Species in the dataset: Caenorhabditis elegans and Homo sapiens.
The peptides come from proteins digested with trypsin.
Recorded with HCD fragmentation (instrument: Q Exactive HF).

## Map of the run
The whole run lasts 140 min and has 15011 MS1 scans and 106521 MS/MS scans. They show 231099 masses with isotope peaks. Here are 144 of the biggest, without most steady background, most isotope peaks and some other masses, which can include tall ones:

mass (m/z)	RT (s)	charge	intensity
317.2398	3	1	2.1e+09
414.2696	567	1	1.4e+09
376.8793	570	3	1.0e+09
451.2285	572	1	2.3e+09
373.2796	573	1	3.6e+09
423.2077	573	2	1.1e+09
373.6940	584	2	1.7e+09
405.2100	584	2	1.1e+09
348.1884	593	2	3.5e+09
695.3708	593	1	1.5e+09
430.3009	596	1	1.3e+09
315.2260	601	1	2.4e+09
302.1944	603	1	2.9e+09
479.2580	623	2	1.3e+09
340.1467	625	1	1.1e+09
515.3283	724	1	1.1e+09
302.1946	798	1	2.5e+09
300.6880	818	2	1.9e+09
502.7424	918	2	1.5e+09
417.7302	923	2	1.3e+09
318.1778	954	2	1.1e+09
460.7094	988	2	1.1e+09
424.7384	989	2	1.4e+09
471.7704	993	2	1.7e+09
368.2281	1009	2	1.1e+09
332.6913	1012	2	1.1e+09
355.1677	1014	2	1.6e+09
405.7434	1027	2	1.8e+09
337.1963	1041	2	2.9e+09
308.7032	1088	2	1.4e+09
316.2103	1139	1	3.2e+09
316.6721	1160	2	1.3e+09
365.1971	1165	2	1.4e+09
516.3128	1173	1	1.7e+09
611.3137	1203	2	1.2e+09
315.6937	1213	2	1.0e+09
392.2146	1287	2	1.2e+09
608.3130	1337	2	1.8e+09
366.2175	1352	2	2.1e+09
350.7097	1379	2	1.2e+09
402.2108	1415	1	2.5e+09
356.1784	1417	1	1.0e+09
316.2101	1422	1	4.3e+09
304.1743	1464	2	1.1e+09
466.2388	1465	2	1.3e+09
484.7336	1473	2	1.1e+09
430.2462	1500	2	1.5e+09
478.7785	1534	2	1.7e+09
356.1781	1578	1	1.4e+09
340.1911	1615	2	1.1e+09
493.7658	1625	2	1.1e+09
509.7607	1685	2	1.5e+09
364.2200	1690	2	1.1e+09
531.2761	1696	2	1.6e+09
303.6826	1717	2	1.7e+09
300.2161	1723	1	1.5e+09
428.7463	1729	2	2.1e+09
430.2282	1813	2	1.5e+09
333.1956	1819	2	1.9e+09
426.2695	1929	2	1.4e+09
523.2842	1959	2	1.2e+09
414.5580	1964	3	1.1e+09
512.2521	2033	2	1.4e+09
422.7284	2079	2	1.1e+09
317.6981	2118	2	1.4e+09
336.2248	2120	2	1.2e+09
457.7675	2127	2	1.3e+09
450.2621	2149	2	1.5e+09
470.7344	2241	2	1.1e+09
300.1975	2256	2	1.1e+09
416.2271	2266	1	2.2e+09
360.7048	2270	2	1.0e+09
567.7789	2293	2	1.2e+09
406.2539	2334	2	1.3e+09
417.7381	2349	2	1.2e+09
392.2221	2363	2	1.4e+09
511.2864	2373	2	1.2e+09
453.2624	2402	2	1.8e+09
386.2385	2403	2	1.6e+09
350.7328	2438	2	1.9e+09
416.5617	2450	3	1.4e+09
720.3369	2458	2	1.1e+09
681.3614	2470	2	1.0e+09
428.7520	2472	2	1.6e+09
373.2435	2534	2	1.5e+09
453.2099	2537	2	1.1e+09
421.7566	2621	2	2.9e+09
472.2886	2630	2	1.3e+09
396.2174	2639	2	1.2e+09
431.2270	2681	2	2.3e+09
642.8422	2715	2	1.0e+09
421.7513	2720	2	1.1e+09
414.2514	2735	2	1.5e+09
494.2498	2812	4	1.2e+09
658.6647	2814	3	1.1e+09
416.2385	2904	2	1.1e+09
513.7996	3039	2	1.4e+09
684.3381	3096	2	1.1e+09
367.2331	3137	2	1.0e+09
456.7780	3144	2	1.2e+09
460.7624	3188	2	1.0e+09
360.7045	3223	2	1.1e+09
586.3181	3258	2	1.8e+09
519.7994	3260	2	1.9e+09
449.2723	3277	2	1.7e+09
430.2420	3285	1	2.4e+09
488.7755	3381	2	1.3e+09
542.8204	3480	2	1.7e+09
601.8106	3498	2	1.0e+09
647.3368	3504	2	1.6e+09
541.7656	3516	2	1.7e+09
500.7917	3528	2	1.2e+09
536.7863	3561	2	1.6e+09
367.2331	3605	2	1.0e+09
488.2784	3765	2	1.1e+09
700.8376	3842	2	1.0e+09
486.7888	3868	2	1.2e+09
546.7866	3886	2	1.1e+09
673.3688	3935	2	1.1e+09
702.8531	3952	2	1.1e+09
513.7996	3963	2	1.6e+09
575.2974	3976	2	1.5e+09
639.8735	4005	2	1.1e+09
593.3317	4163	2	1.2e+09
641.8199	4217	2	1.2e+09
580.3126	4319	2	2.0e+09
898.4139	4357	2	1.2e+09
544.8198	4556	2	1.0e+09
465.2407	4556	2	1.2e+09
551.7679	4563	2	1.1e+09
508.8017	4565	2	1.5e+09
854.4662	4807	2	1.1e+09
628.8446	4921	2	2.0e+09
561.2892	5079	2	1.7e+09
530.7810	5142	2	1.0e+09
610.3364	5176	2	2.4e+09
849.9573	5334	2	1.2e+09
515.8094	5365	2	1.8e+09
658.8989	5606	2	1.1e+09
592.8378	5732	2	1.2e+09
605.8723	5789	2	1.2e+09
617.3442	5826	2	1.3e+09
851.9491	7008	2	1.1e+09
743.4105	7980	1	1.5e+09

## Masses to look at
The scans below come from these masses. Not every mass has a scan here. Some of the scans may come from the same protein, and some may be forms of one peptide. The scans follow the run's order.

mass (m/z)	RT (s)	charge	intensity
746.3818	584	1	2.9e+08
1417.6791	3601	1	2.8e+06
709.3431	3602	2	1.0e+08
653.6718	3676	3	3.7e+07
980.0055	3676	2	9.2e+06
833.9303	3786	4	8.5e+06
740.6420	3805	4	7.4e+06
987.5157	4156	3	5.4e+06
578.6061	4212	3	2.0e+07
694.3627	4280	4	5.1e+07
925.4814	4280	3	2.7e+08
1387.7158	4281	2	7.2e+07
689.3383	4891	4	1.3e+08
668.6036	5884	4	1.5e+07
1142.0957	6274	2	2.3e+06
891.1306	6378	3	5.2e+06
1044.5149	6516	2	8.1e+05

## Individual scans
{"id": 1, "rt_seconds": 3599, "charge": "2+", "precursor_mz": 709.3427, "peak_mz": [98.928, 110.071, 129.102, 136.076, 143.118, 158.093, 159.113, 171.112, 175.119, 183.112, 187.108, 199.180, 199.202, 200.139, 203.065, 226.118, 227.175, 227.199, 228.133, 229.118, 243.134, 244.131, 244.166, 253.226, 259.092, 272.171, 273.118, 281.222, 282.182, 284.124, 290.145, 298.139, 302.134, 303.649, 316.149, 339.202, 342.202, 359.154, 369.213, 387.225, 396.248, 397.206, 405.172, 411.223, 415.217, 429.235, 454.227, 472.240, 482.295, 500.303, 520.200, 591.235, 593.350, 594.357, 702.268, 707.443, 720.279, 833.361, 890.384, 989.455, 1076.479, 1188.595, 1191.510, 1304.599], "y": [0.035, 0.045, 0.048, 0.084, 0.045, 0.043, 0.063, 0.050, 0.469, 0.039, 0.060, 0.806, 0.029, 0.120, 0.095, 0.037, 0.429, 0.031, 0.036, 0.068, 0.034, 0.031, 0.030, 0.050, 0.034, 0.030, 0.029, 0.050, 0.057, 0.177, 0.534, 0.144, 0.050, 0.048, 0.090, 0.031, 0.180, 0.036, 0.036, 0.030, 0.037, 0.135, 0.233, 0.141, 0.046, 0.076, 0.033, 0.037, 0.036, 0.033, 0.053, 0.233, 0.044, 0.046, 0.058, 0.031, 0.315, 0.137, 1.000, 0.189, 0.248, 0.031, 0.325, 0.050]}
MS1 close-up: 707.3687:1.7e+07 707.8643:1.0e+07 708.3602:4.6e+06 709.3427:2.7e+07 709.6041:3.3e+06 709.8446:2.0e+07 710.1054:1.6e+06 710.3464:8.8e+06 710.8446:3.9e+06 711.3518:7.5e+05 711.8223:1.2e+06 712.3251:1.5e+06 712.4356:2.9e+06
Putative peptide: ILDSVGIEADDDR
Match confidence: confident, 99%
Labelled peaks:
- 143.12: int GI-28
- 158.09: y1-17
- 159.11: int SV-28
- 171.11: int GI
- 175.12: y1
- 187.11: int SV
- 199.18: a2
- 203.07: int DS
- 226.12: int SVG-18
- 227.18: b2
- 229.12: int LD
- 243.13: int IE
- 244.13: int SVG
- 273.12: y2-17
- 284.12: int DSV-18
- 290.15: y2
- 298.14: int LDS-18
- 302.13: int DSV
- 316.15: int LDS
- 342.20: b3
- 359.15: int DSVG
- 405.17: y3
- 411.22: b4-18
- 415.22: int LDSV
- 429.24: b4
- 520.20: y4
- 591.24: y5
- 702.27: y6-18
- 720.28: y6
- 833.36: y7
- 890.38: y8
- 989.46: y9
- 1076.48: y10
- 1191.51: y11
- 1304.60: y12

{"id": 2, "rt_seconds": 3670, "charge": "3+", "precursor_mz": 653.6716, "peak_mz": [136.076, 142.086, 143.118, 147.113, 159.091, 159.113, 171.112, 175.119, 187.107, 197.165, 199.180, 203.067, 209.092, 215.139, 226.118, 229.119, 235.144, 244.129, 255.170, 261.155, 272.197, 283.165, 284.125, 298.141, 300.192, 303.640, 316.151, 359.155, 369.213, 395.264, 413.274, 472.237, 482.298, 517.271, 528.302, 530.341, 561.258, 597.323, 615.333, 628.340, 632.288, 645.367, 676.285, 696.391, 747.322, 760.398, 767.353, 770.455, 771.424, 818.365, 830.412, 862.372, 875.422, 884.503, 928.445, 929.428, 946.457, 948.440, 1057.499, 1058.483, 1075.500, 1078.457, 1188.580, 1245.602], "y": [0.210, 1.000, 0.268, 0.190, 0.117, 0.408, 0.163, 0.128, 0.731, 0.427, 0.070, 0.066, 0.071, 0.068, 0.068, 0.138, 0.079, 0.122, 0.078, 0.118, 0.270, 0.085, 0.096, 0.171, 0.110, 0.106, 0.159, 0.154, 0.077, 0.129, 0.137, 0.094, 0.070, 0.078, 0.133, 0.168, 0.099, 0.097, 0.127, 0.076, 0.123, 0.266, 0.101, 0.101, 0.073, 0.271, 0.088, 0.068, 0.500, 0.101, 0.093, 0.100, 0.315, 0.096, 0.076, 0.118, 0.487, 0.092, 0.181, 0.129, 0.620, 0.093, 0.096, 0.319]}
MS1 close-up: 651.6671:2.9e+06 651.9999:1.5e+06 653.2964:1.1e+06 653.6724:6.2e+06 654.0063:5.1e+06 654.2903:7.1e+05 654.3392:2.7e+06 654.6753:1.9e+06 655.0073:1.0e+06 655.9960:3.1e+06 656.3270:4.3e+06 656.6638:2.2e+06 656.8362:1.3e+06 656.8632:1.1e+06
Putative peptide: K(+58.01)ILDSVGIEADDDRLNK
Match confidence: leaning, 75%
Labelled peaks:
- 142.09: b2-17^2
- 143.12: int GI-28
- 147.11: y1
- 159.11: a1
- 171.11: int GI
- 187.11: int SV
- 203.07: int DS
- 229.12: int LD
- 244.13: y2-17
- 261.16: y2
- 272.20: a2
- 283.17: b2-17
- 298.14: int LDS-18
- 300.19: b2
- 316.15: int LDS
- 359.16: int DSVG
- 395.26: b3-18
- 413.27: b3
- 528.30: b4
- 530.34: y4
- 597.32: b5-18
- 615.33: b5
- 628.34: y5-17
- 645.37: y5
- 696.39: b6-18
- 760.40: y6
- 771.42: b7
- 830.41: y15^2
- 875.42: y7
- 884.50: b8
- 928.45: y8-18
- 929.43: y8-17
- 946.46: y8
- 1057.50: y9-18
- 1058.48: y9-17
- 1075.50: y9
- 1188.58: y10
- 1245.60: y11

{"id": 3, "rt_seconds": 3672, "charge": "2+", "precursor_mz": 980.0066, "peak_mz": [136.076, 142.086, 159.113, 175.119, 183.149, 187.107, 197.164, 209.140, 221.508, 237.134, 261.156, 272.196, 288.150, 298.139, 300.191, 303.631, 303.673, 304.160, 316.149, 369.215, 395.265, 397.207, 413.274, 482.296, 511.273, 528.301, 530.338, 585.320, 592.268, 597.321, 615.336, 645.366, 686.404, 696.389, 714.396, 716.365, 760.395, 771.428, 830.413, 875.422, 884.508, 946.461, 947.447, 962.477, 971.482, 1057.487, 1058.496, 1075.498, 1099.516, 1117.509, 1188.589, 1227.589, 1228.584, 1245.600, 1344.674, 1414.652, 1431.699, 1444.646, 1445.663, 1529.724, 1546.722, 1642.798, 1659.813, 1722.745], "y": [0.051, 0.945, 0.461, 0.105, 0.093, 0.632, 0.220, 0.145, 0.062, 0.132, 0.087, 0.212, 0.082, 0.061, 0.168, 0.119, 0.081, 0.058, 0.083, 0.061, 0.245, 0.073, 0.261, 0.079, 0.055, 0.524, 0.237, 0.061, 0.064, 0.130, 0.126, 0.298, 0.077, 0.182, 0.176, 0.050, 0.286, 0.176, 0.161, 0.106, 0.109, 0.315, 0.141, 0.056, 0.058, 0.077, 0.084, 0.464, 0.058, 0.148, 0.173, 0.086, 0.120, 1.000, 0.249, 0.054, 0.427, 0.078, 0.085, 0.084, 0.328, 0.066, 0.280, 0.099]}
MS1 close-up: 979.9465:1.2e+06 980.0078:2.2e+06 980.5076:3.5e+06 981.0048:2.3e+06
Putative peptide: K(+58.01)ILDSVGIEADDDRLNK
Match confidence: leaning, 75%
Labelled peaks:
- 159.11: a1
- 187.11: int SV
- 261.16: y2
- 272.20: a2
- 298.14: int LDS-18
- 300.19: b2
- 316.15: int LDS
- 395.27: b3-18
- 413.27: b3
- 511.27: b4-17
- 528.30: b4
- 530.34: y4
- 597.32: b5-18
- 615.34: b5
- 645.37: y5
- 686.40: a6
- 696.39: b6-18
- 714.40: b6
- 716.37: y13^2
- 760.40: y6
- 771.43: b7
- 830.41: y15^2
- 875.42: y7
- 884.51: b8
- 946.46: y8
- 971.48: prec-17^2
- 1057.49: y9-18
- 1058.50: y9-18 M+1
- 1075.50: y9
- 1188.59: y10
- 1227.59: y11-18
- 1228.58: y11-17
- 1245.60: y11
- 1344.67: y12
- 1431.70: y13
- 1529.72: y14-17
- 1546.72: y14
- 1642.80: y15-17
- 1659.81: y15

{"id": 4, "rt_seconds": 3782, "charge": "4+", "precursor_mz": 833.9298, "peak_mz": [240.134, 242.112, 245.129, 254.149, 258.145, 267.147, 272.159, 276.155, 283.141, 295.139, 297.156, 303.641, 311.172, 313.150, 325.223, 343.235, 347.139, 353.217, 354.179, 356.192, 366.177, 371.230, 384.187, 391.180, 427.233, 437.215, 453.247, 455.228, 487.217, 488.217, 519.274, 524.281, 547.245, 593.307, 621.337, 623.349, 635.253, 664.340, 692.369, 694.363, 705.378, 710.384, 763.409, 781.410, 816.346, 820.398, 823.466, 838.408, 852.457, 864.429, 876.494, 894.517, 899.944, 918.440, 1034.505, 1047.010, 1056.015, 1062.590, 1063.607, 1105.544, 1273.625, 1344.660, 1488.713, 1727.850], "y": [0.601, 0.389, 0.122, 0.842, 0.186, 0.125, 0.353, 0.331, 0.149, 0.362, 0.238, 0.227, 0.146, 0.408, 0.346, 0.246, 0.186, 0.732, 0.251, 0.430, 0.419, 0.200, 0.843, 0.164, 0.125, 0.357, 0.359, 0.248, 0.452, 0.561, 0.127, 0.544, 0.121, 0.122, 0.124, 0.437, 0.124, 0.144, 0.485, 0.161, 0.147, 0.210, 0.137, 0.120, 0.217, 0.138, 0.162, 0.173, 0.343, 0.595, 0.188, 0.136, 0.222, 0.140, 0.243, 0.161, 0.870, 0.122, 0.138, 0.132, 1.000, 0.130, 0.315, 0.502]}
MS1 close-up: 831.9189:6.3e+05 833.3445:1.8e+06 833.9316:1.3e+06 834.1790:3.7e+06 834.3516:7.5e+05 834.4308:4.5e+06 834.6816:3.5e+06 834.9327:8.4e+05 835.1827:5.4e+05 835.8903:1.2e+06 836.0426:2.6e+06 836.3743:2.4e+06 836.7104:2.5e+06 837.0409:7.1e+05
Putative peptide: LASVPAGGAVAVSAAPGSAAPAAGSAPAAAEEK(+58.01)KDEK
Match confidence: doubtful, 35%
Labelled peaks:
- 240.13: int AAP
- 242.11: int PGS
- 254.15: b3-18
- 258.15: y2-18
- 272.16: b3
- 276.16: y2
- 283.14: int PAGG
- 297.16: int AAPG
- 311.17: int AAPA
- 313.15: int APGS
- 343.24: a4
- 353.22: b4-18
- 354.18: int PAGGA
- 371.23: b4
- 384.19: int PGSAA
- 391.18: y3
- 453.25: int PAGGAV
- 455.23: int PAAGSA
- 519.27: y4
- 705.38: y5
- 823.47: b10
- 864.43: y17^2
- 876.49: b11-18
- 894.52: b11
- 899.94: y18^2
- 1034.51: y8
- 1047.01: y22-18^2
- 1056.02: y22^2
- 1062.59: b13-18
- 1105.54: y9
- 1273.63: y11
- 1344.66: y12
- 1488.71: y14
- 1727.85: y17

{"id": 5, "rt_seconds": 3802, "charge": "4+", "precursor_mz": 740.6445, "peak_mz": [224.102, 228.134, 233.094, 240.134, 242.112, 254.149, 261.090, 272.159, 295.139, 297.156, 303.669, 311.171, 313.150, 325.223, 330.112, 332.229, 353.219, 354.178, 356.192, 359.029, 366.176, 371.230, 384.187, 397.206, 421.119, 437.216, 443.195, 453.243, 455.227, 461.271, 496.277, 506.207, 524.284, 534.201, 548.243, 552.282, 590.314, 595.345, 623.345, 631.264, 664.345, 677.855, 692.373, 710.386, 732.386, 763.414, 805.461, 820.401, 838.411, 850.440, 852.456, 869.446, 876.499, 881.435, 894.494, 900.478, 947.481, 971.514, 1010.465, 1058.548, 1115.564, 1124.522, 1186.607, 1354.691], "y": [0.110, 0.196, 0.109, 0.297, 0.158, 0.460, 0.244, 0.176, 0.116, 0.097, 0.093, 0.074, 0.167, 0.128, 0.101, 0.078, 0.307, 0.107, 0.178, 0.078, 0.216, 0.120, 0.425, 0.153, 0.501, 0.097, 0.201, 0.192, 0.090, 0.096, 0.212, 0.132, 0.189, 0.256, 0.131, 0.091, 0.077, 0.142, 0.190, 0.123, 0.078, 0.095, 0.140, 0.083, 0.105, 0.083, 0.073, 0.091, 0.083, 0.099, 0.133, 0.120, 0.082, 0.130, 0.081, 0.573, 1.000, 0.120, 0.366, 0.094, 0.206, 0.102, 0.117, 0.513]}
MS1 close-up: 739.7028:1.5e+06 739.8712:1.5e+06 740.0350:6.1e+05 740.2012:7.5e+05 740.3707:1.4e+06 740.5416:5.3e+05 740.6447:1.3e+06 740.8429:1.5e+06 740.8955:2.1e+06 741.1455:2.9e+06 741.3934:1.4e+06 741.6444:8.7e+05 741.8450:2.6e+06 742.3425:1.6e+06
Putative peptide: LASVPAGGAVAVSAAPGSAAPAAGSAPAAAEEK(+57.02)K
Match confidence: doubtful, 35%
Labelled peaks:
- 224.10: int PGS-18
- 228.13: int GAV
- 240.13: int AAP
- 242.11: int PGS
- 254.15: b3-18
- 272.16: b3
- 297.16: int AAPG
- 311.17: int AAPA
- 313.15: int APGS
- 332.23: y2
- 353.22: b4-18
- 354.18: int PAGGA
- 371.23: b4
- 384.19: int PGSAA
- 453.24: int PAGGAV
- 455.23: int PAAGSA
- 461.27: y3
- 590.31: y4
- 677.86: y14^2
- 732.39: y6
- 805.46: b10-18
- 869.45: y19^2
- 876.50: b11-18
- 894.49: b11
- 900.48: y8
- 971.51: y9
- 1058.55: y10
- 1115.56: y11
- 1186.61: y12
- 1354.69: y14

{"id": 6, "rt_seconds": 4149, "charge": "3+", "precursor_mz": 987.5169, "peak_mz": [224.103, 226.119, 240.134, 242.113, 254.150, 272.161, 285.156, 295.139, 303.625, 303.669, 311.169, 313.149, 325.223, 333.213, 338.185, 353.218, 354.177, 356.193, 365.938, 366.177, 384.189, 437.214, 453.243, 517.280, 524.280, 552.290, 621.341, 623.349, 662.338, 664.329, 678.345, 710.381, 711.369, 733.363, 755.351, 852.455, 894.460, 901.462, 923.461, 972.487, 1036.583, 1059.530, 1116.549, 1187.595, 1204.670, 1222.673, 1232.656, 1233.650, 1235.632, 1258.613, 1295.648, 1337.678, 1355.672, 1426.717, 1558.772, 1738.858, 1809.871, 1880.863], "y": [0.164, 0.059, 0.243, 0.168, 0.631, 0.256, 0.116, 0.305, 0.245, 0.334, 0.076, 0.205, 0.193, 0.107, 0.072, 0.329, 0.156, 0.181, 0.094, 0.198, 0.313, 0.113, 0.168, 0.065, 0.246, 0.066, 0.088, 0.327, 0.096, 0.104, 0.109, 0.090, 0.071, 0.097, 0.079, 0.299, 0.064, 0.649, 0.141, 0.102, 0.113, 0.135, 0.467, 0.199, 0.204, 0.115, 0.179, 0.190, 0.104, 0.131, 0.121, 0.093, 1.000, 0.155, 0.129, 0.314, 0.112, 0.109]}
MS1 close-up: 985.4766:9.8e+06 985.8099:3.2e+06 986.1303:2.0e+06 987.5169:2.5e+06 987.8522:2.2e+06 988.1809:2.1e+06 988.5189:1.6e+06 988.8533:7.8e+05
Putative peptide: LASVPAGGAVAVSAAPGSAAPAAGSAPAAAEEK(+58.01)K
Match confidence: doubtful, 35%
Labelled peaks:
- 224.10: int PGS-18
- 226.12: int PAG
- 240.13: int AAP
- 242.11: int PGS
- 254.15: b3-18
- 272.16: b3
- 285.16: int GGAV
- 311.17: int AAPA
- 313.15: int APGS
- 333.21: y2
- 353.22: b4-18
- 354.18: int PAGGA
- 384.19: int PGSAA
- 453.24: int PAGGAV
- 662.34: y5
- 678.35: y14^2
- 733.36: y6
- 901.46: y8
- 972.49: y9
- 1059.53: y10
- 1116.55: y11
- 1187.60: y12
- 1204.67: b15-18
- 1222.67: b15
- 1258.61: y13
- 1295.65: y30^2
- 1337.68: y14-18
- 1355.67: y14
- 1426.72: y15
- 1738.86: y19
- 1809.87: y20

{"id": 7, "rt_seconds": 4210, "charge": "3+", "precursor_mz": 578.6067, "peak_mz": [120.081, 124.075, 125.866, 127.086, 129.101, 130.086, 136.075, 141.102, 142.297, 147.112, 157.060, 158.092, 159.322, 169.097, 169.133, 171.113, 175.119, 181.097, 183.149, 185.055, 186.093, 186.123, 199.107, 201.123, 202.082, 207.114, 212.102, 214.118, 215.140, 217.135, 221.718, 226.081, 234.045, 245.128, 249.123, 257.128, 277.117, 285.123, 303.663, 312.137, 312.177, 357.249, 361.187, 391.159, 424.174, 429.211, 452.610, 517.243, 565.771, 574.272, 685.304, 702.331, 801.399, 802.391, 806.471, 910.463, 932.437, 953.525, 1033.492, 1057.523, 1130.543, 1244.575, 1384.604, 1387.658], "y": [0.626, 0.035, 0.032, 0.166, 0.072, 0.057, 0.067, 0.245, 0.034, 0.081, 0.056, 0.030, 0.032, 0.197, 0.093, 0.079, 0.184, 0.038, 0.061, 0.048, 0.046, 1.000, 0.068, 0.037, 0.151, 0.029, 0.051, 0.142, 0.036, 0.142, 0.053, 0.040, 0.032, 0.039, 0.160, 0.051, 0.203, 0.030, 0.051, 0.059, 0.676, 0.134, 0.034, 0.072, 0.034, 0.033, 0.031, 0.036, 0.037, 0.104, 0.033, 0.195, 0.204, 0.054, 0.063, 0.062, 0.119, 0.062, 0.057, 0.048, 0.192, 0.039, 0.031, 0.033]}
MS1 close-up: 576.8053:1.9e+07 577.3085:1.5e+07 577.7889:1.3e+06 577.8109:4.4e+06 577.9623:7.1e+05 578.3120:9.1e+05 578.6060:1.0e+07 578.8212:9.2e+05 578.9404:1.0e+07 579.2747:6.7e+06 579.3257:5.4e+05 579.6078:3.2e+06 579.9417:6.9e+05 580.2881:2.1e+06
Putative peptide: NVFENPTMVQFDHR
Match confidence: confident, 99%
Labelled peaks:
- 120.08: immonium F
- 158.09: y1-17
- 171.11: int PT-28
- 175.12: y1
- 181.10: int PT-18
- 186.12: a2
- 199.11: int PT
- 212.10: int NP
- 214.12: b2
- 249.12: int FE-28
- 277.12: int FE
- 312.18: y2
- 361.19: b3
- 391.16: int FEN
- 517.24: y8^2
- 565.77: y9^2
- 574.27: y4
- 685.30: y5-17
- 702.33: y5
- 801.40: y6
- 932.44: y7
- 1033.49: y8
- 1130.54: y9
- 1244.58: y10

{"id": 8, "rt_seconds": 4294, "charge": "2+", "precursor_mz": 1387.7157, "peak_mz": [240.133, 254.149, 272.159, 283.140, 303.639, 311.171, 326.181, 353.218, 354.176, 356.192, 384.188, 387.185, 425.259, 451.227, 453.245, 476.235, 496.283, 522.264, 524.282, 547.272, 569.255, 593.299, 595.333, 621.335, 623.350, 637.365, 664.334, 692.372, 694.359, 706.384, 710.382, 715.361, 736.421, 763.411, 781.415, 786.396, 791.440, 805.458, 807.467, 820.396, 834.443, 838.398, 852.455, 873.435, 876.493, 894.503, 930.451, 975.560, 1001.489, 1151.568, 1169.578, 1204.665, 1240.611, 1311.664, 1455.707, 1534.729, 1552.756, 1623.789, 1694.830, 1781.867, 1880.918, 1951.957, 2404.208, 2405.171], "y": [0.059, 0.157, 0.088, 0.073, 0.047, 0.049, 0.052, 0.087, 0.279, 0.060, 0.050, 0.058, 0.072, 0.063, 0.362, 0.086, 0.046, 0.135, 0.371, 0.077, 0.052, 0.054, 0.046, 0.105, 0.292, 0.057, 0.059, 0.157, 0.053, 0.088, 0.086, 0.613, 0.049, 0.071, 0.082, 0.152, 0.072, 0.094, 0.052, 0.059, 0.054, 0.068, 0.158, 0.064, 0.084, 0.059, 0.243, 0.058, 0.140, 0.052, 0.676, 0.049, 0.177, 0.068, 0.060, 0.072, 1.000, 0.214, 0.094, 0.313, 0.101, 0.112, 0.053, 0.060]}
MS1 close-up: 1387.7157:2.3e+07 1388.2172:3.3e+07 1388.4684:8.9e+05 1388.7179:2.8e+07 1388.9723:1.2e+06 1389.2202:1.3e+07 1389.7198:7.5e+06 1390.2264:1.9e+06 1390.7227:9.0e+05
Putative peptide: LASVPAGGAVAVSAAPGSAAPAAGSAPAAAEEK
Match confidence: confident, 99%
Labelled peaks:
- 240.13: int AAP
- 254.15: b3-18
- 272.16: b3
- 283.14: int PAGG
- 311.17: int AAPA
- 353.22: b4-18
- 354.18: int PAGGA
- 384.19: int PGSAA
- 387.19: y3-18
- 453.25: int PAGGAV
- 476.24: y4
- 547.27: y5
- 569.26: int PAAAEE
- 706.38: b9-18
- 715.36: y7
- 786.40: y8
- 805.46: b10-18
- 873.44: y9
- 876.49: b11-18
- 894.50: b11
- 930.45: y10
- 975.56: b12-18
- 1001.49: y11
- 1151.57: y13-18
- 1169.58: y13
- 1204.67: b15-18
- 1240.61: y14
- 1311.66: y15
- 1455.71: y17
- 1552.76: y18
- 1623.79: y19
- 1694.83: y20
- 1781.87: y21
- 1880.92: y22
- 1951.96: y23
- 2404.21: y29

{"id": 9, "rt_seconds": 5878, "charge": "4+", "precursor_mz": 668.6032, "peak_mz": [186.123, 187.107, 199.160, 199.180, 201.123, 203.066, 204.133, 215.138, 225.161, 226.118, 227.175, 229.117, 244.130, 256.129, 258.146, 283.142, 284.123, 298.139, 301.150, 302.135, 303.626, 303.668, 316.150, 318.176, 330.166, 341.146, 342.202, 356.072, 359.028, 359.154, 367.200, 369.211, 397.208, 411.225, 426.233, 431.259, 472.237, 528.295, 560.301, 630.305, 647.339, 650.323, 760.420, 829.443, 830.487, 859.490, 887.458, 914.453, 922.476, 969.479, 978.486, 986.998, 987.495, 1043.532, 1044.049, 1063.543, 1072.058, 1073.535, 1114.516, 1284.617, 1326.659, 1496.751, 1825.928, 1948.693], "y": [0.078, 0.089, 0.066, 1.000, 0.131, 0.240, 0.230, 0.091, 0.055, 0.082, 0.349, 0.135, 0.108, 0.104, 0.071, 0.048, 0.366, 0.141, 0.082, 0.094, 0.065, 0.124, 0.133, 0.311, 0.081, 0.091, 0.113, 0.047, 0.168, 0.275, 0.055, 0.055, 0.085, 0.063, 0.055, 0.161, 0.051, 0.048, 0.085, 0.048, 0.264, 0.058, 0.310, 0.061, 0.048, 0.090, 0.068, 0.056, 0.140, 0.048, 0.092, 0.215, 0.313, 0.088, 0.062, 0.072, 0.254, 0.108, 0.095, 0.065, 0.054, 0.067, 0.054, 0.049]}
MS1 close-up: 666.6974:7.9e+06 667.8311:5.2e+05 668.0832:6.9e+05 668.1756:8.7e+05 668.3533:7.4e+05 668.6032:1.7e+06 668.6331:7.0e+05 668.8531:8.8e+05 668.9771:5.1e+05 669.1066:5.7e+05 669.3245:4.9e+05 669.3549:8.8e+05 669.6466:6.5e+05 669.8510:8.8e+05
Putative peptide: ILDSVGIEADDDRLNK(+58.01)VISELNGK
Match confidence: leaning, 65%
Labelled peaks:
- 186.12: y2-18
- 187.11: y2-17
- 199.18: a2
- 201.12: int IS
- 203.07: int DS
- 204.13: y2
- 226.12: int SVG-18
- 227.18: b2
- 229.12: int LD
- 244.13: int SVG
- 284.12: int DSV-18
- 298.14: int LDS-18
- 301.15: y3-17
- 302.14: int DSV
- 316.15: int LDS
- 318.18: y3
- 330.17: int ISE
- 342.20: b3
- 359.15: int DSVG
- 411.23: b4-18
- 431.26: y4
- 528.30: b5
- 560.30: y5
- 630.31: y6-17
- 647.34: y6
- 760.42: y7
- 859.49: y8
- 887.46: y15^2
- 914.45: y16-17^2
- 978.49: y17-18^2
- 987.50: y17^2
- 1044.05: y18^2
- 1063.54: y19-18^2

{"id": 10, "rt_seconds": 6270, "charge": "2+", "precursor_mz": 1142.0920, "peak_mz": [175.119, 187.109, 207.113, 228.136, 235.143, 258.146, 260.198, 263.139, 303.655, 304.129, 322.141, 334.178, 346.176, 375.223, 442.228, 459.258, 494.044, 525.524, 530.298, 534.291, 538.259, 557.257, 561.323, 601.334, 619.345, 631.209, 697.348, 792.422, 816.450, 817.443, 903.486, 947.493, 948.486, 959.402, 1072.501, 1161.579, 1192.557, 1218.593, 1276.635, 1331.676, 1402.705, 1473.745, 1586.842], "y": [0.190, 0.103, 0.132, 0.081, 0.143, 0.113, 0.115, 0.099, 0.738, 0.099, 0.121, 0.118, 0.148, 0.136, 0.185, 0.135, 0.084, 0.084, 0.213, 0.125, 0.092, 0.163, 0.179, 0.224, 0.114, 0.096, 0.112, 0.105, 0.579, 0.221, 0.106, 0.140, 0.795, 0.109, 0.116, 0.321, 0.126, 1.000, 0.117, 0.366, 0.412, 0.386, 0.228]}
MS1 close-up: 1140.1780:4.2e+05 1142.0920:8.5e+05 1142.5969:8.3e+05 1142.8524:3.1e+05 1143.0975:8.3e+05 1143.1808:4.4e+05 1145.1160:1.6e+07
Putative peptide: YVASYLLAALGGNSSPSAK(+58.01)DIK
Match confidence: leaning, 75%
Labelled peaks:
- 228.14: int LGG
- 235.14: a2
- 258.15: int AK(+58.01)
- 260.20: y2
- 263.14: b2
- 304.13: int ASY-18
- 322.14: int ASY
- 334.18: b3
- 375.22: y3
- 442.23: int PSAK(+58.01)
- 557.26: int PSAK(+58.01)D
- 561.32: y4
- 697.35: b6
- 792.42: b7-18
- 816.45: y7
- 903.49: y8
- 1161.58: y11
- 1218.59: y12
- 1276.64: b13-17
- 1331.68: y13
- 1402.71: y14
- 1473.75: y15
- 1586.84: y16

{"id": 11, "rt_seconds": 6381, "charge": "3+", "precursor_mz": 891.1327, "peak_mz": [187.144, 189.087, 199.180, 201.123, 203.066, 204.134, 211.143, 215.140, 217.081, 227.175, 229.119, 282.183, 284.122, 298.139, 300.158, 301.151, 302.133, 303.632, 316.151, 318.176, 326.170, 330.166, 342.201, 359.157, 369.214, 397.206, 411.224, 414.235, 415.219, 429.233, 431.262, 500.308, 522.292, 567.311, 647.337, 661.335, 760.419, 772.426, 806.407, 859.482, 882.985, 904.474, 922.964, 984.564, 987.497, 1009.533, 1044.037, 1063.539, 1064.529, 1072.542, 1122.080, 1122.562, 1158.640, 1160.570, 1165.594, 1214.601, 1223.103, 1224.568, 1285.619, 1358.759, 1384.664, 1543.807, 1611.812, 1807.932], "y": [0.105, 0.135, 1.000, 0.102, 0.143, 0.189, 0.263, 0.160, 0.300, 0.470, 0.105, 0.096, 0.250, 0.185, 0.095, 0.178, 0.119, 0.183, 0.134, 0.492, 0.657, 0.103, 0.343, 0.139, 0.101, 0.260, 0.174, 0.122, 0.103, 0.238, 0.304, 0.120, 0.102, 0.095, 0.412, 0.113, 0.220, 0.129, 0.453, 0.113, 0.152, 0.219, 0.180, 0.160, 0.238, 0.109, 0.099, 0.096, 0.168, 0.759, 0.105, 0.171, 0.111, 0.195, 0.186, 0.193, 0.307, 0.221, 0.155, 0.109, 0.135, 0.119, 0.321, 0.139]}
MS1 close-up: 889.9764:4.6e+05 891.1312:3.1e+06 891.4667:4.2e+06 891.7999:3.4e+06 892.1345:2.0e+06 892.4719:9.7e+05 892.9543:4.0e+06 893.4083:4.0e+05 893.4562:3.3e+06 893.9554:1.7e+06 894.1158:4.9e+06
Against scan 1, this peptide measures about 1253.71 Da heavier. The peaks in common include that scan's b2, b3 and b4.
Putative peptide: ILDSVGIEADDDRLNK(+58.01)VISELNGK
Match confidence: leaning, 70%
Labelled peaks:
- 189.09: int SE-28
- 199.18: a2
- 201.12: int IS
- 203.07: int DS
- 204.13: y2
- 217.08: int SE
- 227.18: b2
- 229.12: int LD
- 284.12: int DSV-18
- 298.14: int LDS-18
- 301.15: y3-17
- 302.13: int DSV
- 316.15: int LDS
- 318.18: y3
- 330.17: int ISE
- 342.20: b3
- 359.16: int DSVG
- 411.22: b4-18
- 414.24: y4-17
- 415.22: int LDSV
- 429.23: b4
- 431.26: y4
- 567.31: b6-18
- 647.34: y6
- 760.42: y7
- 772.43: y13^2
- 859.48: y8
- 922.96: y16^2
- 987.50: y17^2
- 1044.04: y18^2
- 1063.54: y19-18^2
- 1072.54: y19^2
- 1122.08: y20^2
- 1165.59: y21^2
- 1214.60: y22-17^2
- 1223.10: y22^2

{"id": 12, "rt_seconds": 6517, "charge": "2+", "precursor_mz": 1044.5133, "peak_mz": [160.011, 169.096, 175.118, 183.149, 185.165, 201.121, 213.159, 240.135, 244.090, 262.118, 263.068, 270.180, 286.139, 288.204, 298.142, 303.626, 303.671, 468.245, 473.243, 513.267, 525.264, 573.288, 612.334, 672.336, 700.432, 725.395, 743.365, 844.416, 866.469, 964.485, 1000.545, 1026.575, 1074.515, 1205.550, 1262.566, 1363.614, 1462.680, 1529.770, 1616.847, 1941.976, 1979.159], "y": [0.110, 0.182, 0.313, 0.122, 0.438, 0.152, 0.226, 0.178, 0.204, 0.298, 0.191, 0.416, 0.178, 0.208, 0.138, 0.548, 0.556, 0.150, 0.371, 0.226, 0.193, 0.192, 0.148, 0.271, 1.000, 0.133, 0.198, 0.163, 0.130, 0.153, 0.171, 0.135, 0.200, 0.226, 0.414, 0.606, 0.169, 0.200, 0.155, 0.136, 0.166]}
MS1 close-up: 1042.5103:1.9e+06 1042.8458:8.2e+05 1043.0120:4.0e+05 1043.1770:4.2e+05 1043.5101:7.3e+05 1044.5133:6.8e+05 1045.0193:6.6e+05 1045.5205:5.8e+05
Putative peptide: IVGLDQVTGMTETAFGSAYK
Match confidence: confident, 99%
Labelled peaks:
- 185.17: a2
- 213.16: b2
- 270.18: b3
- 286.14: int GLD
- 468.25: y4
- 525.26: y5
- 672.34: y6
- 743.37: y7
- 844.42: y8
- 866.47: b9-17
- 1074.52: y10
- 1205.55: y11
- 1262.57: y12
- 1363.61: y13
- 1462.68: y14

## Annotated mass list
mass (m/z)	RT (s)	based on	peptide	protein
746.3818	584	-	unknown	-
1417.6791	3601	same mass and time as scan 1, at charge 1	ILDSVGIEADDDR	RPLP2
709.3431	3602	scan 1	ILDSVGIEADDDR	RPLP2
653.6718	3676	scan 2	K(+58.01)ILDSVGIEADDDRLNK (uncertain)	RPLP2, if the peptide is right
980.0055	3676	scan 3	K(+58.01)ILDSVGIEADDDRLNK (uncertain)	RPLP2, if the peptide is right
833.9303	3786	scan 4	LASVPAGGAVAVSAAPGSAAPAAGSAPAAAEEK(+58.01)KDEK (only a guess)	RPLP2, if the peptide is right
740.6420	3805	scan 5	LASVPAGGAVAVSAAPGSAAPAAGSAPAAAEEK(+57.02)K (only a guess)	RPLP2, if the peptide is right
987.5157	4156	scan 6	LASVPAGGAVAVSAAPGSAAPAAGSAPAAAEEK(+58.01)K (only a guess)	RPLP2, if the peptide is right
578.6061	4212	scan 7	NVFENPTMVQFDHR	COX15
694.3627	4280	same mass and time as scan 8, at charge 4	LASVPAGGAVAVSAAPGSAAPAAGSAPAAAEEK	RPLP2
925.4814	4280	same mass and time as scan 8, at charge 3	LASVPAGGAVAVSAAPGSAAPAAGSAPAAAEEK	RPLP2
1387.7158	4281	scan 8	LASVPAGGAVAVSAAPGSAAPAAGSAPAAAEEK	RPLP2
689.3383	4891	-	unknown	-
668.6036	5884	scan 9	ILDSVGIEADDDRLNK(+58.01)VISELNGK (uncertain)	RPLP2, if the peptide is right
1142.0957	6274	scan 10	YVASYLLAALGGNSSPSAK(+58.01)DIK (uncertain)	RPLP2, if the peptide is right
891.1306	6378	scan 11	ILDSVGIEADDDRLNK(+58.01)VISELNGK (uncertain)	RPLP2, if the peptide is right
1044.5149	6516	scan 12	IVGLDQVTGMTETAFGSAYK	MYH10

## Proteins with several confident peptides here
- Scans 1 and 8: 2 peptides of Large ribosomal subunit protein P2 (RPLP2, P05387, Homo sapiens). These scans cover residues 26-38 and 62-94 of its 115 residues. Scans 2, 3, 4, 5, 6, 9, 10 and 11 may belong here too.